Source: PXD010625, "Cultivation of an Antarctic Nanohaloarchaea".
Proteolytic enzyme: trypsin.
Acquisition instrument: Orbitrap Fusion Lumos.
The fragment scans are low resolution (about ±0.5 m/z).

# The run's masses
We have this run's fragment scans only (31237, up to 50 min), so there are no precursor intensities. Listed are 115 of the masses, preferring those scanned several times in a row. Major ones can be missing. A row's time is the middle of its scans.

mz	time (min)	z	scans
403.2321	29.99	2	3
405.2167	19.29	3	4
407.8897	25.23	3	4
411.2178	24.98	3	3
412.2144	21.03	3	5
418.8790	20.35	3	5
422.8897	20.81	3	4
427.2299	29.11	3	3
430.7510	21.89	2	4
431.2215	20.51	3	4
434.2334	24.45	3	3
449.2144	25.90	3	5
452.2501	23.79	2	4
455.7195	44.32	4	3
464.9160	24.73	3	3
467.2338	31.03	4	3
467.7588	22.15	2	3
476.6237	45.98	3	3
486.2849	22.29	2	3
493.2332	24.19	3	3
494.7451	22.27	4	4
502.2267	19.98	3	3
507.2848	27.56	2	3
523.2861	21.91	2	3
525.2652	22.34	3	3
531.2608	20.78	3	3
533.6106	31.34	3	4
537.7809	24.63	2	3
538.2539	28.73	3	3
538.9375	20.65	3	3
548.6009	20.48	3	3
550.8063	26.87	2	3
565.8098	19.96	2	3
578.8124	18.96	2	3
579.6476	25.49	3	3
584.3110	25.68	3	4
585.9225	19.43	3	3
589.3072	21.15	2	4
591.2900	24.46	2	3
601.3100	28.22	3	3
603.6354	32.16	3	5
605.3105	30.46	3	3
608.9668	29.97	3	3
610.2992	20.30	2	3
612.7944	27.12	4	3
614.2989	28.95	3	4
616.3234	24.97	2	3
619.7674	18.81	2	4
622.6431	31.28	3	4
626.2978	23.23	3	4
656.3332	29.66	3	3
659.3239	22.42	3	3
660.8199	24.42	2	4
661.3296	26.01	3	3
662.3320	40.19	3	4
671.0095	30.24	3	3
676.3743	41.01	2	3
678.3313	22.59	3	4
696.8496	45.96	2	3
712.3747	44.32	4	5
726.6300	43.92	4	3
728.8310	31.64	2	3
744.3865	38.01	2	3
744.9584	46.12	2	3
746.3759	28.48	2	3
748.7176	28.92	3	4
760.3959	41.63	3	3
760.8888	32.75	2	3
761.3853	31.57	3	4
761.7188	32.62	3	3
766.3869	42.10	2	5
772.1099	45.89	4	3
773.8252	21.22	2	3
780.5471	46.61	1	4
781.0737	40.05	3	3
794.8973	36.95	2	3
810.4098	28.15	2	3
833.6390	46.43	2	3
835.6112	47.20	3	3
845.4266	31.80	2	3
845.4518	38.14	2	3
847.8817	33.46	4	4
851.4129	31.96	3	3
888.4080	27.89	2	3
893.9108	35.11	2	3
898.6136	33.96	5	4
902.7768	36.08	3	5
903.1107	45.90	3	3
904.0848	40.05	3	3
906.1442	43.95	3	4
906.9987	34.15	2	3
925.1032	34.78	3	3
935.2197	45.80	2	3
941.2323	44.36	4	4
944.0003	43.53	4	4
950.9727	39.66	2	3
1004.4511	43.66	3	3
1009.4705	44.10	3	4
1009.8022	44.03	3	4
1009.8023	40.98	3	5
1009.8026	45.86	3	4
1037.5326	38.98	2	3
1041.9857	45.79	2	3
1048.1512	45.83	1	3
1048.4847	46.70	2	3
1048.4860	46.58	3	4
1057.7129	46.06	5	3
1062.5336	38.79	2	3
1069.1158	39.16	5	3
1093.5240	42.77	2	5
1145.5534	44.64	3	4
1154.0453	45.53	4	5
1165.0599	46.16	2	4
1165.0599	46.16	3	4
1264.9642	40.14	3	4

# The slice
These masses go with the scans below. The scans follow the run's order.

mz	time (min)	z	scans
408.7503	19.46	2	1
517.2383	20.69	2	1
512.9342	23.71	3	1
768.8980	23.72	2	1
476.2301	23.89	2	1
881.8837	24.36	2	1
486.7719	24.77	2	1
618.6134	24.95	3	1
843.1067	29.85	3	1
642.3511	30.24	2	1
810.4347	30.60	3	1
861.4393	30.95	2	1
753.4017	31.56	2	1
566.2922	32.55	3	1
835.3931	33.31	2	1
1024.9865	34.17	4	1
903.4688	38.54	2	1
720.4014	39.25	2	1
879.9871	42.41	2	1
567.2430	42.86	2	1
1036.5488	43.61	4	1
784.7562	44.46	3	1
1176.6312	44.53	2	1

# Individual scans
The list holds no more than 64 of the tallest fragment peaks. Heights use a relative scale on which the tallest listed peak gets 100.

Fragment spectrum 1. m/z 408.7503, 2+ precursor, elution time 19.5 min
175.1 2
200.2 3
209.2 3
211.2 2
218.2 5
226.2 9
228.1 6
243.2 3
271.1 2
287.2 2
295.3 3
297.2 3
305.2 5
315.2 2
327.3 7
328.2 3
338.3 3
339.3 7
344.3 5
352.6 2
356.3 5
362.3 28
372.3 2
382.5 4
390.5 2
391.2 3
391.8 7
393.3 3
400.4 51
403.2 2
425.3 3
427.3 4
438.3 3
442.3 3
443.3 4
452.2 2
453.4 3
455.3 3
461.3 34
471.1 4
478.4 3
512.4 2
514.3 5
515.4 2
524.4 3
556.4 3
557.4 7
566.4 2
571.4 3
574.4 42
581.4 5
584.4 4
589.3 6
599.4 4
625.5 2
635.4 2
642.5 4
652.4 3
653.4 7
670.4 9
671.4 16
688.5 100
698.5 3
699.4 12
Candidates:
* KNLVGSAK	99%
Annotated peaks:
200.2 → y2-H2O
218.2 → y2
226.2 → b2-NH3
243.2 → b2
287.2 → y3-H2O
305.2 → y3
338.3 → b3-H2O
339.3 → b3-NH3
344.3 → y4-H2O
356.3 → b3
362.3 → y4
438.3 → b4-NH3
443.3 → y5-H2O
455.3 → b4
461.3 → y5
512.4 → b5
556.4 → y6-H2O
557.4 → y6-NH3
574.4 → y6
581.4 → b6-H2O
599.4 → b6
652.4 → b7-H2O
653.4 → b7-NH3
670.4 → b7
671.4 → y7-NH3
688.5 → y7

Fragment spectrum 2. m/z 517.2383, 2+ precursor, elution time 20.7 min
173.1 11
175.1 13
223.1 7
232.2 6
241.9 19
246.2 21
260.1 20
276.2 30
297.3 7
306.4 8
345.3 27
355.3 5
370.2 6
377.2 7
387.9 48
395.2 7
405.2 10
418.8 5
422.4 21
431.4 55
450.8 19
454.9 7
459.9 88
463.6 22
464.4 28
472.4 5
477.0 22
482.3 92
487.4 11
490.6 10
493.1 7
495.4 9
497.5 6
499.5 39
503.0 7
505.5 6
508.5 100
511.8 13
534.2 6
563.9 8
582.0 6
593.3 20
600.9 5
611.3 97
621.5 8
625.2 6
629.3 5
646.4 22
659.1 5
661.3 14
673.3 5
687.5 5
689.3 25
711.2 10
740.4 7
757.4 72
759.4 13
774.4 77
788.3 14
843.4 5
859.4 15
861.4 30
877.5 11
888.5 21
Candidates:
* DGSYEHVAR	99%
Annotated peaks:
173.1 → b2
175.1 → y1
232.2 → a3
241.9 → y4 2+
246.2 → y2
260.1 → b3
306.4 → y5 2+
345.3 → y3
387.9 → y6 2+
405.2 → b4-H2O
431.4 → y7 2+
459.9 → y8 2+
482.3 → y4
508.5 → prec-H2O 2+
534.2 → b5-H2O
593.3 → y5-H2O
611.3 → y5
661.3 → a6
689.3 → b6
757.4 → y6-NH3
774.4 → y6
788.3 → b7
843.4 → y7-H2O
859.4 → b8
861.4 → y7

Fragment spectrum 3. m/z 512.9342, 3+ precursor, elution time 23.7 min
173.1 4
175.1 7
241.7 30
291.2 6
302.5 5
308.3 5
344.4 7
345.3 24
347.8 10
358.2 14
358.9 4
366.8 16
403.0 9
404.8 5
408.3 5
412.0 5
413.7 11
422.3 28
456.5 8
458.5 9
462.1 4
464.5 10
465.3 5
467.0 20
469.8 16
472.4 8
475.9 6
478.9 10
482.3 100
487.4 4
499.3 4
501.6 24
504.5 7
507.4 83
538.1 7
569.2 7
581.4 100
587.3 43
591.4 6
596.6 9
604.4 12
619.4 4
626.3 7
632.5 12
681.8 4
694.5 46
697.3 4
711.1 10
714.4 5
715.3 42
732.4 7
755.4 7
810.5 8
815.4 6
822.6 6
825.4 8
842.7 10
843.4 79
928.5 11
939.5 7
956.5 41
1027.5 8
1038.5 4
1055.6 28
Candidates:
* ERADDQQLVHAVR	99%
Annotated peaks:
173.1 → y3 2+
175.1 → y1
241.7 → y4 2+
291.2 → y5 2+
345.3 → y3
347.8 → y6 2+
358.2 → b6 2+
422.3 → b7 2+
469.8 → b8-H2O 2+
472.4 → b4
475.9 → y8 2+
478.9 → b8 2+
482.3 → y4
507.4 → prec-H2O 3+
569.2 → b5-H2O
581.4 → y5
587.3 → b5
626.3 → y11 2+
632.5 → b11 2+
681.8 → b12 2+
694.5 → y6
697.3 → b6-H2O
715.3 → b6
822.6 → y7
825.4 → b7-H2O
843.4 → b7
956.5 → b8
1038.5 → b9-NH3
1055.6 → b9

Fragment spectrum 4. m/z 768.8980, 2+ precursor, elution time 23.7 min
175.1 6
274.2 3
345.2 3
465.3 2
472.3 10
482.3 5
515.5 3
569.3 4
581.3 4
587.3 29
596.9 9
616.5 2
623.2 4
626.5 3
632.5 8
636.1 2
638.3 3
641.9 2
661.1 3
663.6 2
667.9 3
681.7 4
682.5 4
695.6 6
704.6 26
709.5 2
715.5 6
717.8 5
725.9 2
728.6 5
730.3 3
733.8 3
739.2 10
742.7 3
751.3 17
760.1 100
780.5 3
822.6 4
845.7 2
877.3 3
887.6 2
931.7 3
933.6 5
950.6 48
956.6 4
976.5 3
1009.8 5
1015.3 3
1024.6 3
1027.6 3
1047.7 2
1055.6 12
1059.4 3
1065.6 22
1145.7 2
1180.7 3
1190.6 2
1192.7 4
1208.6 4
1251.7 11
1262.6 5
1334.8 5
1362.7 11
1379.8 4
The same neutral mass as scan 3, in a different charge state and at about the same time. Shared peaks include scan 3's b8, b9, y1, y3, y4, y5, y7 and y11 2+.
Candidates:
* ERADDQQLVHAVR	99%
Annotated peaks:
175.1 → y1
274.2 → y2
345.2 → y3
465.3 → y4-NH3
472.3 → b4
482.3 → y4
569.3 → b5-H2O
581.3 → y5
587.3 → b5
596.9 → b10 2+
626.5 → y11 2+
704.6 → y12 2+
760.1 → prec-H2O 2+
822.6 → y7
933.6 → y8-NH3
950.6 → y8
956.6 → b8
1027.6 → a9
1047.7 → y9-H2O
1055.6 → b9
1065.6 → y9
1180.7 → y10
1192.7 → b10
1251.7 → y11
1334.8 → a12
1362.7 → b12

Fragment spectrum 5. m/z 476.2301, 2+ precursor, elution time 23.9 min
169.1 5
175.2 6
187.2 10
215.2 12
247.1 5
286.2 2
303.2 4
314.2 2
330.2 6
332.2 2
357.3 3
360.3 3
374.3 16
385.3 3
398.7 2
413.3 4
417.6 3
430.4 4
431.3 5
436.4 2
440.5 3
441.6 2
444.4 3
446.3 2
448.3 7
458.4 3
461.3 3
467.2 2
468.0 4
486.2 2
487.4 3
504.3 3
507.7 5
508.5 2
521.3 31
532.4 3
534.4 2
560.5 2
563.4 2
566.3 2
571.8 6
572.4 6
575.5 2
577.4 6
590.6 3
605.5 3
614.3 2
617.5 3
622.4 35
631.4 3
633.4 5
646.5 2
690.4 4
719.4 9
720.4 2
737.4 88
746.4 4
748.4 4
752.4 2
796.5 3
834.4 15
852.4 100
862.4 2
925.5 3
Candidates:
* VDDTFAQR	99%
Annotated peaks:
175.2 → y1
187.2 → a2
215.2 → b2
286.2 → y2-NH3
303.2 → y2
330.2 → b3
374.3 → y3
413.3 → b4-H2O
431.3 → b4
504.3 → y4-NH3
521.3 → y4
622.4 → y5
631.4 → b6-H2O
719.4 → y6-H2O
737.4 → y6
834.4 → y7-H2O
852.4 → y7

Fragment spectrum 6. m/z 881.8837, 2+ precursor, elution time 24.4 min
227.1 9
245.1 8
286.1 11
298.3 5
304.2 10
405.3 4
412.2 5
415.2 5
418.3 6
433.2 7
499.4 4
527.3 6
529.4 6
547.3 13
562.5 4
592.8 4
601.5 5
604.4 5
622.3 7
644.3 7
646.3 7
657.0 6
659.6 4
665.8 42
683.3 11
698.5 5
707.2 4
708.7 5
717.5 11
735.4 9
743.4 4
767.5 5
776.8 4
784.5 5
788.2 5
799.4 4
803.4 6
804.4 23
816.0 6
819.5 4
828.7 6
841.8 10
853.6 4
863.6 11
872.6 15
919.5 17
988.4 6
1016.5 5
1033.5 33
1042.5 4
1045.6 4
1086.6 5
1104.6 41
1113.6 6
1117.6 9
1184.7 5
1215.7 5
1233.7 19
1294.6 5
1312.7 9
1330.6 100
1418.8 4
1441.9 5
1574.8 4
Candidates:
* STDEPEANDSAVEEAAK	99%
Annotated peaks:
286.1 → b3-H2O
304.2 → b3
405.3 → a4
415.2 → b4-H2O
418.3 → y4
433.2 → b4
547.3 → y5
646.3 → y6
665.8 → y13 2+
717.5 → y7
804.4 → y8
872.6 → prec-H2O 2+
919.5 → y9
1016.5 → y10-NH3
1033.5 → y10
1086.6 → y11-H2O
1104.6 → y11
1117.6 → b11
1215.7 → y12-H2O
1233.7 → y12
1312.7 → y13-H2O
1330.6 → y13
1574.8 → y15

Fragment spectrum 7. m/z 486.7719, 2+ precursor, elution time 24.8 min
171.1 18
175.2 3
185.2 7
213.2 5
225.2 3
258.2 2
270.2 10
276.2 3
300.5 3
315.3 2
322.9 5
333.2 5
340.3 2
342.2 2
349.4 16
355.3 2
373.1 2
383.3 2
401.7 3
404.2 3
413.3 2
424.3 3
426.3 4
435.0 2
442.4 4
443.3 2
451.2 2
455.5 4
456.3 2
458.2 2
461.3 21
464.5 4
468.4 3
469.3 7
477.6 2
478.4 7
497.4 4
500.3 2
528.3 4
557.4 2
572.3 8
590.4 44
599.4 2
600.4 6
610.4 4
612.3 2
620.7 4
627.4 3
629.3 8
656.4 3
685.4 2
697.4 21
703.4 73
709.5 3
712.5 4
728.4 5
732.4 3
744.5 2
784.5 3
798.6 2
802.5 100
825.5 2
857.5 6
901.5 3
Candidates:
* AVVLEGAGEK	99%
Annotated peaks:
171.1 → b2
258.2 → y2-H2O
270.2 → b3
276.2 → y2
315.3 → y3-H2O
333.2 → y3
355.3 → a4
383.3 → b4
404.2 → y4
461.3 → y5
572.3 → y6-H2O
590.4 → y6
685.4 → y7-H2O
697.4 → b8
703.4 → y7
784.5 → y8-H2O
802.5 → y8
901.5 → y9

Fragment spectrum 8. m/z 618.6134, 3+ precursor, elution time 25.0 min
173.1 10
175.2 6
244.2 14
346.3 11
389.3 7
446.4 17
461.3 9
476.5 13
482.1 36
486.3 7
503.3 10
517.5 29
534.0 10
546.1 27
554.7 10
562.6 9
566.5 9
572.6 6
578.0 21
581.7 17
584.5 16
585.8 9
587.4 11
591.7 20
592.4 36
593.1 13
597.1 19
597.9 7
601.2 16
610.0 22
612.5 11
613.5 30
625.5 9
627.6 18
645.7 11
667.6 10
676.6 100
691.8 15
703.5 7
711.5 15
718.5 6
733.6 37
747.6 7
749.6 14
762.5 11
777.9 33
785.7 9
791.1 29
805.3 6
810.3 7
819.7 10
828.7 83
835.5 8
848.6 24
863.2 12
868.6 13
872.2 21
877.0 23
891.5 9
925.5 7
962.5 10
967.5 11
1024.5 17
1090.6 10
Candidates:
* TGDDNPSTDAETTAFRR	99%
Annotated peaks:
175.2 → y1
389.3 → b4
461.3 → y3-NH3
476.5 → y8 2+
486.3 → b5-NH3
503.3 → b5
534.0 → y9 2+
584.5 → y10 2+
676.6 → y12 2+
733.6 → y13 2+
762.5 → b15 2+
791.1 → y14 2+
848.6 → y15 2+
877.0 → y16 2+

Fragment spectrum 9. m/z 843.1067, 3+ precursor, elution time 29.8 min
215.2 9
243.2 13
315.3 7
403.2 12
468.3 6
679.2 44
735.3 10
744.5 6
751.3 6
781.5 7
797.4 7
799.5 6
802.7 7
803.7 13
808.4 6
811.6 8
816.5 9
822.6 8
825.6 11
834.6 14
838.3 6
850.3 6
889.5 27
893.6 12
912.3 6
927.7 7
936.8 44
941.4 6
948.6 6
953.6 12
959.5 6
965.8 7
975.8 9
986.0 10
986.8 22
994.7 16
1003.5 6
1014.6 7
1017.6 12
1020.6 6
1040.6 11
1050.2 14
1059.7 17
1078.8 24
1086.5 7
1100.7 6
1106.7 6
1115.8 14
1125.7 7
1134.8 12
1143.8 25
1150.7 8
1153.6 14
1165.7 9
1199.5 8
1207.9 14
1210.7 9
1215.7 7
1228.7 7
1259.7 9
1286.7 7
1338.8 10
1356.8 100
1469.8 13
Candidates:
* IEEGQVSTEVVPGGKKPWSDSLGK	90%
Annotated peaks:
215.2 → a2 or b4 2+
243.2 → b2
679.2 → y13 2+
816.5 → a8
889.5 → y8
927.7 → y18-H2O 2+
936.8 → y18 2+
986.0 → y19 2+
1017.6 → y9
1050.2 → y20 2+
1078.8 → y21 2+
1153.6 → b11-H2O or b22-H2O 2+
1207.9 → y23 2+
1259.7 → y12
1338.8 → y13-H2O
1356.8 → y13

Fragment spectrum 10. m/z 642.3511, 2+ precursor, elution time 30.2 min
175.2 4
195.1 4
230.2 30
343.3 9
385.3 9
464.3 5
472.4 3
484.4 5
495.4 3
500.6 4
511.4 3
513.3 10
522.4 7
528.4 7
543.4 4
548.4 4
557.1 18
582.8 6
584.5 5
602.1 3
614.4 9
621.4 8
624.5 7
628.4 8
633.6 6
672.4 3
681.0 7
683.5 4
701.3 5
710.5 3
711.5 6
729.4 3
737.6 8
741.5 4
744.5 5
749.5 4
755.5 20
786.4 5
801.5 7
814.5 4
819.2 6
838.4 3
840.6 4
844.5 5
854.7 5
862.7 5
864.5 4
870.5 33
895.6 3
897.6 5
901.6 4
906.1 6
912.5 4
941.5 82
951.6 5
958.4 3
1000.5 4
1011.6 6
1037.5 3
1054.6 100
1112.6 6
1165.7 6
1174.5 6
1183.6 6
Candidates:
* TQIADLEQPIR	98%
Annotated peaks:
175.2 → y1
230.2 → b2
343.3 → b3
385.3 → y3
495.4 → y4-H2O
511.4 → b5-H2O
513.3 → y4
614.4 → a6
755.5 → y6
870.5 → y7
941.5 → y8
1054.6 → y9
1165.7 → y10-NH3

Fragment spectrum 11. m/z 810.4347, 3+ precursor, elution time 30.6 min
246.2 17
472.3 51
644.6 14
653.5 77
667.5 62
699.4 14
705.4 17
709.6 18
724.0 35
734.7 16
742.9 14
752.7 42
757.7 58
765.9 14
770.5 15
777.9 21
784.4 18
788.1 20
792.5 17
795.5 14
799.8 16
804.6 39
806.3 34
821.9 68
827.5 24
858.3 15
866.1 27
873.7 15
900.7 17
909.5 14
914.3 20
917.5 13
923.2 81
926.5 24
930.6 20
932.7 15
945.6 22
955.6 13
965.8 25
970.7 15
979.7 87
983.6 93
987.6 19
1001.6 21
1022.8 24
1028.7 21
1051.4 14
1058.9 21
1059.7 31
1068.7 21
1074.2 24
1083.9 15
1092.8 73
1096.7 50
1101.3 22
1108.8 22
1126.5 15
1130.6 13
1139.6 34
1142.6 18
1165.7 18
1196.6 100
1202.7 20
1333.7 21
Candidates:
* VNVDQNRELAGHLGVQNLPEVK	99%
Annotated peaks:
246.2 → y2
472.3 → y4
653.5 → b18 3+
667.5 → b12 2+
699.4 → y6
724.0 → b13 2+
752.7 → b14 2+
804.6 → prec-H2O 3+
827.5 → y7
866.1 → b16 2+
923.2 → b17 2+
926.5 → y8
955.6 → b8
970.7 → b18-H2O 2+
979.7 → b18 2+
983.6 → y9
1001.6 → y18 2+
1068.7 → b9
1092.8 → b20 2+
1096.7 → y10
1108.8 → y20 2+
1139.6 → b10
1165.7 → y21 2+
1196.6 → b11
1333.7 → b12

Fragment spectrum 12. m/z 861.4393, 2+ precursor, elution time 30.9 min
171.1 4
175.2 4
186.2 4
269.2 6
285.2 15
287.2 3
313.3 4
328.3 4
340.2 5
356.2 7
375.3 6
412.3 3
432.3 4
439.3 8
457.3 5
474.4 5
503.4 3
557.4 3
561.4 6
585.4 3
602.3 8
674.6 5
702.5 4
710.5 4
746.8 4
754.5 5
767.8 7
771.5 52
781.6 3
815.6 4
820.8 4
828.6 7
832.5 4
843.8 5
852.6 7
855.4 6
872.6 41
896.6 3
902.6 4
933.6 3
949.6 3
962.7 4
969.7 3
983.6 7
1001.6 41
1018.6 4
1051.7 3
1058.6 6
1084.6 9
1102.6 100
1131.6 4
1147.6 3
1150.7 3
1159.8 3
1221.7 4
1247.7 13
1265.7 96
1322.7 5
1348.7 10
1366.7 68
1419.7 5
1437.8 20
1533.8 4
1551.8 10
Candidates:
* AVNATYTETPLSVAER	99%
Annotated peaks:
171.1 → b2
175.2 → y1
285.2 → b3
287.2 → y2-NH3
328.3 → a4
356.2 → b4
375.3 → y3
439.3 → b5-H2O
474.4 → y4
561.4 → y5
602.3 → b6-H2O
754.5 → y7-NH3
771.5 → y7
832.5 → b8-H2O
852.6 → prec-H2O 2+
855.4 → y8-NH3
872.6 → y8
933.6 → b9-H2O
983.6 → y9-H2O
1001.6 → y9
1084.6 → y10-H2O
1102.6 → y10
1247.7 → y11-H2O
1265.7 → y11
1348.7 → y12-H2O
1366.7 → y12
1419.7 → y13-H2O
1437.8 → y13
1533.8 → y14-H2O
1551.8 → y14

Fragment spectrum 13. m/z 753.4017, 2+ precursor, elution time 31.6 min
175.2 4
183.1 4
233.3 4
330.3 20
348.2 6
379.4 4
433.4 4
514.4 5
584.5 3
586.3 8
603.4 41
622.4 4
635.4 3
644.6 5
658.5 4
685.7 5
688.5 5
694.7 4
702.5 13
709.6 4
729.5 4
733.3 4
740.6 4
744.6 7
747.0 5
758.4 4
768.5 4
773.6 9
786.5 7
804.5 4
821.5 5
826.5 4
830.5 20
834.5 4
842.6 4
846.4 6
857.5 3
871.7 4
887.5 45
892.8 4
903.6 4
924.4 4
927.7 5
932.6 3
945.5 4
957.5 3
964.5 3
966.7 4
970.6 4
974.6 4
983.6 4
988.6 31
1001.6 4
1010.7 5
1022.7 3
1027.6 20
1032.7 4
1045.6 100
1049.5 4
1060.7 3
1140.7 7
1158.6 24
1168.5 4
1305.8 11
Candidates:
* VTFLGTGGAVPTTER	99%
Annotated peaks:
175.2 → y1
183.1 → b2-H2O
330.3 → b3-H2O
348.2 → b3
433.4 → a4
586.3 → y5-NH3
603.4 → y5
658.5 → b7-H2O
702.5 → y6
733.3 → b8
773.6 → y7
786.5 → b9-H2O
804.5 → b9
830.5 → y8
887.5 → y9
903.6 → b10
970.6 → y10-H2O
988.6 → y10
1027.6 → y11-H2O
1045.6 → y11
1140.7 → y12-H2O
1158.6 → y12
1305.8 → y13

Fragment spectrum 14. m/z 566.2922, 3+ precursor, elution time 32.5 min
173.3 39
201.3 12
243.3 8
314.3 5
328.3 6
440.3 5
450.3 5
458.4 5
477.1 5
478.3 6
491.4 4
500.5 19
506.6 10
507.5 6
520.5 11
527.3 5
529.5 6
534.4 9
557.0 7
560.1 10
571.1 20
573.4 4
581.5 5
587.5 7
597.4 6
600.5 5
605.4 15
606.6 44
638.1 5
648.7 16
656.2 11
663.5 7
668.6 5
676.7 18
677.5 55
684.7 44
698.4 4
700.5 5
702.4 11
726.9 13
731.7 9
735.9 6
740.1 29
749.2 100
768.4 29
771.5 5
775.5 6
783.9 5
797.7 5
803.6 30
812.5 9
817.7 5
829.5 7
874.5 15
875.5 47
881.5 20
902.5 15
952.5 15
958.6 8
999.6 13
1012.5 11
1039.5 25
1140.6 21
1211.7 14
Candidates:
* SIEGVATSALYAAC(cam)RK	95%
Annotated peaks:
173.3 → a2
201.3 → b2
520.5 → y9 2+
534.4 → y4
571.1 → y10 2+
573.4 → b12-H2O 2+
597.4 → y11-H2O 2+
605.4 → y5
606.6 → y11 2+
656.2 → y12 2+
684.7 → y13 2+
740.1 → y14-H2O 2+
749.2 → y14 2+
768.4 → y6
881.5 → y7
952.5 → y8
1039.5 → y9
1140.6 → y10
1211.7 → y11

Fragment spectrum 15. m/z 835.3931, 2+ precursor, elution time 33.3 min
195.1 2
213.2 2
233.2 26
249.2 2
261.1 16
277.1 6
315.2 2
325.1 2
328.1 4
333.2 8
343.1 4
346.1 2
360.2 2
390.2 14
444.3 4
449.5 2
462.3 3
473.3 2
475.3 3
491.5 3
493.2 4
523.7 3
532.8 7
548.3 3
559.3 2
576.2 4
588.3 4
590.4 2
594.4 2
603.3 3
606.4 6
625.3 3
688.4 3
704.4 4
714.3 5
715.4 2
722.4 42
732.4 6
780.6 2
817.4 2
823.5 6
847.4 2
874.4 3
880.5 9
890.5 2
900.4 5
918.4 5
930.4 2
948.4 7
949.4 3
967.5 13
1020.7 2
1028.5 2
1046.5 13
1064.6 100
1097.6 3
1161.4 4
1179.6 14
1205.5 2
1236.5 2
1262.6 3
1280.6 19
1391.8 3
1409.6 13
Candidates:
* LFETDPSGTPYEWK	99%
Annotated peaks:
233.2 → a2
261.1 → b2
333.2 → y2
390.2 → b3
444.3 → y3-H2O
462.3 → y3
473.3 → b4-H2O
532.8 → y9 2+
588.3 → b5-H2O
606.4 → b5
625.3 → y4
704.4 → y5-H2O
722.4 → y5
823.5 → y6
847.4 → b8
880.5 → y7
930.4 → b9-H2O
948.4 → b9
967.5 → y8
1046.5 → y9-H2O
1064.6 → y9
1179.6 → y10
1262.6 → y11-H2O
1280.6 → y11
1391.8 → y12-H2O
1409.6 → y12

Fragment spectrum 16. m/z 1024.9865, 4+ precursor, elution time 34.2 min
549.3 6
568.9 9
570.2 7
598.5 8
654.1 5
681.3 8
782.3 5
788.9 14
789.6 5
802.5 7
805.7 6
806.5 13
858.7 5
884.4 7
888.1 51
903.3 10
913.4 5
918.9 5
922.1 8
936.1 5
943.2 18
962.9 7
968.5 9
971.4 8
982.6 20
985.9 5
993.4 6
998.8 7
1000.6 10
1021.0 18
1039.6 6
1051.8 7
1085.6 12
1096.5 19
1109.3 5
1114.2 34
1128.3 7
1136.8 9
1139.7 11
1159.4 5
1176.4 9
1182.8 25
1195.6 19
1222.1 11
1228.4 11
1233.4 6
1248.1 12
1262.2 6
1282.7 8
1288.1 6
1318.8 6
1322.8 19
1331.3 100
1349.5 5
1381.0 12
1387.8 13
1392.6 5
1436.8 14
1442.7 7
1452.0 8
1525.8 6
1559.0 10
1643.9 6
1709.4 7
Candidates:
* SQVTHQMAVNVQLPAEHGGLDGGC(cam)IFVDSEDTFRPER	90%
Annotated peaks:
568.9 → y9 2+
598.5 → b11 2+
681.3 → b6
788.9 → y21 3+
888.1 → y24 3+
936.1 → b17 2+
943.2 → y16 2+
968.5 → y26 3+
982.6 → b9
993.4 → b19 2+
1000.6 → y17 2+
1085.6 → y19 2+
1096.5 → b10
1114.2 → y20 2+
1136.8 → y9
1139.7 → y31 3+
1182.8 → y21 2+
1195.6 → b11
1282.7 → y23 2+
1331.3 → y24 2+
1387.8 → y25 2+
1436.8 → b13
1442.7 → y26-H2O 2+
1452.0 → y26 2+

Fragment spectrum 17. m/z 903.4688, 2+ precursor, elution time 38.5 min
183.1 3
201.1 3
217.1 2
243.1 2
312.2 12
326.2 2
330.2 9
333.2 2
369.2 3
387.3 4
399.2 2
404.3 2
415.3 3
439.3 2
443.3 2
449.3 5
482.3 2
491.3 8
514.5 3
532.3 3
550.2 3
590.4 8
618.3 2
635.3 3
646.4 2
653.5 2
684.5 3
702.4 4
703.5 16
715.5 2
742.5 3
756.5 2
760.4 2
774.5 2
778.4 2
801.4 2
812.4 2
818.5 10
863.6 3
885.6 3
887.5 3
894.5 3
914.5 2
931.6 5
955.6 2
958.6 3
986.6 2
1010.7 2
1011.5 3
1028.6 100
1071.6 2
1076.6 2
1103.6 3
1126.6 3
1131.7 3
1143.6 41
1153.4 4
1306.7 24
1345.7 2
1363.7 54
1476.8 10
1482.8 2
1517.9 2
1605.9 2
Candidates:
* LSELGYDPLDIVSATGR	99%
Annotated peaks:
183.1 → b2-H2O
201.1 → b2
312.2 → b3-H2O
330.2 → b3
333.2 → y3
387.3 → y4-NH3
404.3 → y4
415.3 → a4
443.3 → b4
482.3 → b5-H2O
491.3 → y5
590.4 → y6
635.3 → a6
703.5 → y7
760.4 → b7-H2O
778.4 → b7
801.4 → y8-NH3
818.5 → y8
894.5 → prec-H2O 2+
914.5 → y9-NH3
931.6 → y9
1010.7 → y10-H2O
1011.5 → y10-NH3
1028.6 → y10
1103.6 → b10
1126.6 → y11-NH3
1143.6 → y11
1306.7 → y12
1345.7 → y13-H2O
1363.7 → y13
1476.8 → y14
1605.9 → y15

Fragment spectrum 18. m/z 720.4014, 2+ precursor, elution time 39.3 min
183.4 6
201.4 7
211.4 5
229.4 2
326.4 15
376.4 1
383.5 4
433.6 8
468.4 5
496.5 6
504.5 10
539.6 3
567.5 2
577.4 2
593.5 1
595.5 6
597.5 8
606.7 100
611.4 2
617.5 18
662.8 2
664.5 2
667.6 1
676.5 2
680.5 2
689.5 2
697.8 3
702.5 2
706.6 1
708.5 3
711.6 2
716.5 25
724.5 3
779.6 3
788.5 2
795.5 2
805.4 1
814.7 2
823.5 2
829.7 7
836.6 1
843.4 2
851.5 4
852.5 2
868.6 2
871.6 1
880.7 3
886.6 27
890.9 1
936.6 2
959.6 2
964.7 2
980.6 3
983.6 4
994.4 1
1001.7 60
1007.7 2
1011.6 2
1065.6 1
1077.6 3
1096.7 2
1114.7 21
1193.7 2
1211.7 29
Candidates:
* DLPLDGLVLAGTGAK	90%
Annotated peaks:
229.4 → b2
326.4 → b3
504.5 → y6
597.5 → y13-H2O 2+
606.7 → y13 2+
611.4 → b6
617.5 → y7
716.5 → y8
724.5 → b7
823.5 → b8
829.7 → y9
886.6 → y10
936.6 → b9
983.6 → y11-H2O
1001.7 → y11
1007.7 → b10
1114.7 → y12
1193.7 → y13-H2O
1211.7 → y13

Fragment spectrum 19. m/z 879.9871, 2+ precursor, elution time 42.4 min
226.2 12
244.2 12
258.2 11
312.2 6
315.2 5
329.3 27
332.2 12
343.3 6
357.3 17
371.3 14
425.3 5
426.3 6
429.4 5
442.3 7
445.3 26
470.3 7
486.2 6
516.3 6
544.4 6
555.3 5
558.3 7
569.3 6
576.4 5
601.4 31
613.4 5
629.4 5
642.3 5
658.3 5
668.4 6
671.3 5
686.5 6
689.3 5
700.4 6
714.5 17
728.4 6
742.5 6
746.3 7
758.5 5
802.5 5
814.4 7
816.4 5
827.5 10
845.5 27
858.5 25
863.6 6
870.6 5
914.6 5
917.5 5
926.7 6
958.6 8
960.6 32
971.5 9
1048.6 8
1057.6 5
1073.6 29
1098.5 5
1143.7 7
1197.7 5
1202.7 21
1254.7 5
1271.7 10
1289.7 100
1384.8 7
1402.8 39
Candidates:
* VSGLISELDMLGVINAK	99%
Annotated peaks:
226.2 → b3-H2O
244.2 → b3
315.2 → y3-NH3
329.3 → a4
332.2 → y3
357.3 → b4
442.3 → a5
445.3 → y4
470.3 → b5
544.4 → y5
601.4 → y6
658.3 → a7
668.4 → b7-H2O
686.5 → b7
714.5 → y7
758.5 → y14 2+
827.5 → y8-H2O
845.5 → y8
914.6 → b9
960.6 → y9
1073.6 → y10
1197.7 → b12-H2O
1202.7 → y11
1271.7 → y12-H2O
1289.7 → y12
1384.8 → y13-H2O
1402.8 → y13

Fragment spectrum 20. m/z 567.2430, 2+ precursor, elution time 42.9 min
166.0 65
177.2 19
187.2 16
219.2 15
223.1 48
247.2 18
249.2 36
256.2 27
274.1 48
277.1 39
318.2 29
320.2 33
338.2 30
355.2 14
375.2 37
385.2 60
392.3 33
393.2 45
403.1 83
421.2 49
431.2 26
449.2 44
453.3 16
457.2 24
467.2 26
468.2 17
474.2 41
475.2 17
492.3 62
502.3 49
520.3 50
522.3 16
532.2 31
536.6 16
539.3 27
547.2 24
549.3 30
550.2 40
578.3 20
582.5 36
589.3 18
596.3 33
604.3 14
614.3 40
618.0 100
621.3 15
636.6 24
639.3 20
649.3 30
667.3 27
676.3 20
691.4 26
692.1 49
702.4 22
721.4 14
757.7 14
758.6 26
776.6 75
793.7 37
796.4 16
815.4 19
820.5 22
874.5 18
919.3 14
Candidates:
* DGTFVFEDGF	99%
Annotated peaks:
166.0 → y1
223.1 → y2
256.2 → b3-H2O
274.1 → b3
338.2 → y3
393.2 → a4
403.1 → b4-H2O
421.2 → b4
467.2 → y4
520.3 → b5
614.3 → y5
639.3 → a6
649.3 → b6-H2O
667.3 → b6
796.4 → b7

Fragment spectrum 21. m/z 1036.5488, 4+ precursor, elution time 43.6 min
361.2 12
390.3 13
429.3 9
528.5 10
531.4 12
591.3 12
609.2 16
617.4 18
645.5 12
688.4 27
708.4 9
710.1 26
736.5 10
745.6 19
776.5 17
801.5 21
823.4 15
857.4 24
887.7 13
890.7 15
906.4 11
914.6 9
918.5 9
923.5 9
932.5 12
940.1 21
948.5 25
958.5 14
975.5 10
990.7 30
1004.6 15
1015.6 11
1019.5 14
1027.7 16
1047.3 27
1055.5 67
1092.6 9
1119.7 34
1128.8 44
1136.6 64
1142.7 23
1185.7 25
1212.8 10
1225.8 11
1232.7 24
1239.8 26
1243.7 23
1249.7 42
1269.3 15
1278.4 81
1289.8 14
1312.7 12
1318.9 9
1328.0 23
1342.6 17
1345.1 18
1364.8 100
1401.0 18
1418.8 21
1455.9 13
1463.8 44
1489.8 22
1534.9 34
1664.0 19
Candidates:
* NVLVGHGVLDDLGEAVGELYLTGRPLIVTSPTPNDIAGDR	99%
Annotated peaks:
429.3 → y8 2+
528.5 → y10 2+
531.4 → y5
645.5 → b13 2+
710.1 → b14 2+
745.6 → b15 2+
776.5 → b8
823.4 → b17 2+
857.4 → y8
940.1 → y18 2+
958.5 → y9
990.7 → y19 2+
1004.6 → b10
1047.3 → y20 2+
1055.5 → y10
1119.7 → b11
1128.8 → y21 2+
1142.7 → y11
1232.7 → b12
1239.8 → b24 2+
1243.7 → y12
1249.7 → y23 2+
1269.3 → y24-H2O 2+
1278.4 → y24 2+
1289.8 → b13
1318.9 → y25-H2O 2+
1328.0 → y25 2+
1342.6 → y13
1345.1 → b26 2+
1418.8 → b14
1455.9 → y14
1489.8 → b15

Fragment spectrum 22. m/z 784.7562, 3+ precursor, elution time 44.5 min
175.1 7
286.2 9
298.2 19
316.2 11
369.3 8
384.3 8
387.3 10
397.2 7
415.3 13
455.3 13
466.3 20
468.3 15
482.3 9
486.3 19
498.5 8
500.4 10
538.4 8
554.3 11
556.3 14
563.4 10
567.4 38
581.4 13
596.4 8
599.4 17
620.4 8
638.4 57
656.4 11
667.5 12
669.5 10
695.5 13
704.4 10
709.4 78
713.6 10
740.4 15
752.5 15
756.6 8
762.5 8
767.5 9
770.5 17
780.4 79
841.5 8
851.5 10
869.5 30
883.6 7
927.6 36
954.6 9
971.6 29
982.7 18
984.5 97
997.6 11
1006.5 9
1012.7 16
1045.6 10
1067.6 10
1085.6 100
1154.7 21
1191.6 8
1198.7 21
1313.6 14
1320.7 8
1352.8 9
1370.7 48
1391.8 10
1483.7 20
Candidates:
* TTLVALGGGVIGDITGFAAATYQR	99%
Annotated peaks:
286.2 → y2-NH3
298.2 → b3-H2O
316.2 → b3
387.3 → a4
397.2 → b4-H2O
415.3 → b4
466.3 → y3
468.3 → b5-H2O
486.3 → b5
567.4 → y4
581.4 → b6-H2O
599.4 → b6
620.4 → y5-H2O
638.4 → y5
656.4 → b7
695.5 → b8-H2O
704.4 → b16-H2O 2+
709.4 → y6
713.6 → b16 2+ or b8
752.5 → b9-H2O
770.5 → b9
780.4 → y7
851.5 → b10-H2O
869.5 → b10
927.6 → y8
954.6 → a11
982.7 → b11
984.5 → y9
1085.6 → y10
1154.7 → b13
1198.7 → y11
1313.6 → y12
1370.7 → y13
1483.7 → y14

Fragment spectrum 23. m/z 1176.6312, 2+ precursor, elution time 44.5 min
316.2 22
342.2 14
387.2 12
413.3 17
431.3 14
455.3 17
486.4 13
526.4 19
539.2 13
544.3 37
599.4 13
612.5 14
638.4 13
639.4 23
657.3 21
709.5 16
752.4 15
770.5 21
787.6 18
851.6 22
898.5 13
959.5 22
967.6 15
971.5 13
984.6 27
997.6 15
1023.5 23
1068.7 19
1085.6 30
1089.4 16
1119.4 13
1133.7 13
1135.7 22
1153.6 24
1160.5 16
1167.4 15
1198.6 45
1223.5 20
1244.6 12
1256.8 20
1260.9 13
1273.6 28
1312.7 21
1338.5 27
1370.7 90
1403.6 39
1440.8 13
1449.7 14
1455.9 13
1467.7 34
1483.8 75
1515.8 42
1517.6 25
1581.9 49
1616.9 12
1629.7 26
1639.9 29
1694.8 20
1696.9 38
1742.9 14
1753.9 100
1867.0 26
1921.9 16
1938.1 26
Same neutral mass as scan 22, at another charge and at about the same time. Shared peaks include that scan's b6, b9, y6, y9, y10, y11, y13 and y14.
Candidates:
* TTLVALGGGVIGDITGFAAATYQR	99%
Annotated peaks:
316.2 → b3
486.4 → b5
599.4 → b6
638.4 → b7-H2O or y5
639.4 → b7-NH3
657.3 → y12 2+
709.5 → y6
752.4 → b9-H2O
770.5 → b9
851.6 → b10-H2O
967.6 → y9-NH3
984.6 → y9
1085.6 → y10
1198.6 → y11
1370.7 → y13
1483.8 → y14
1639.9 → y16
1696.9 → y17
1753.9 → y18
1867.0 → y19
1938.1 → y20

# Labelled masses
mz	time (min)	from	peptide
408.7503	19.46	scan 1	KNLVGSAK
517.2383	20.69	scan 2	DGSYEHVAR
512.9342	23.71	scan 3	ERADDQQLVHAVR
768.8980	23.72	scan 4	ERADDQQLVHAVR
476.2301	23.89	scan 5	VDDTFAQR
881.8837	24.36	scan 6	STDEPEANDSAVEEAAK
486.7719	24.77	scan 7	AVVLEGAGEK
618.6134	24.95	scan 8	TGDDNPSTDAETTAFRR
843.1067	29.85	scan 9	IEEGQVSTEVVPGGKKPWSDSLGK
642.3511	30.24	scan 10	TQIADLEQPIR
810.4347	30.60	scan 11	VNVDQNRELAGHLGVQNLPEVK
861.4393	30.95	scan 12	AVNATYTETPLSVAER
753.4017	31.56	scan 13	VTFLGTGGAVPTTER
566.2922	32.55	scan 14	SIEGVATSALYAAC(cam)RK
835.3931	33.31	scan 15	LFETDPSGTPYEWK
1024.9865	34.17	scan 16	SQVTHQMAVNVQLPAEHGGLDGGC(cam)IFVDSEDTFRPER
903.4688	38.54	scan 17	LSELGYDPLDIVSATGR
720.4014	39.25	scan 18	DLPLDGLVLAGTGAK
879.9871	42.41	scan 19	VSGLISELDMLGVINAK
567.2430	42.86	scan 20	DGTFVFEDGF
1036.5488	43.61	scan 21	NVLVGHGVLDDLGEAVGELYLTGRPLIVTSPTPNDIAGDR
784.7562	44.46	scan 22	TTLVALGGGVIGDITGFAAATYQR
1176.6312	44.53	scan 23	TTLVALGGGVIGDITGFAAATYQR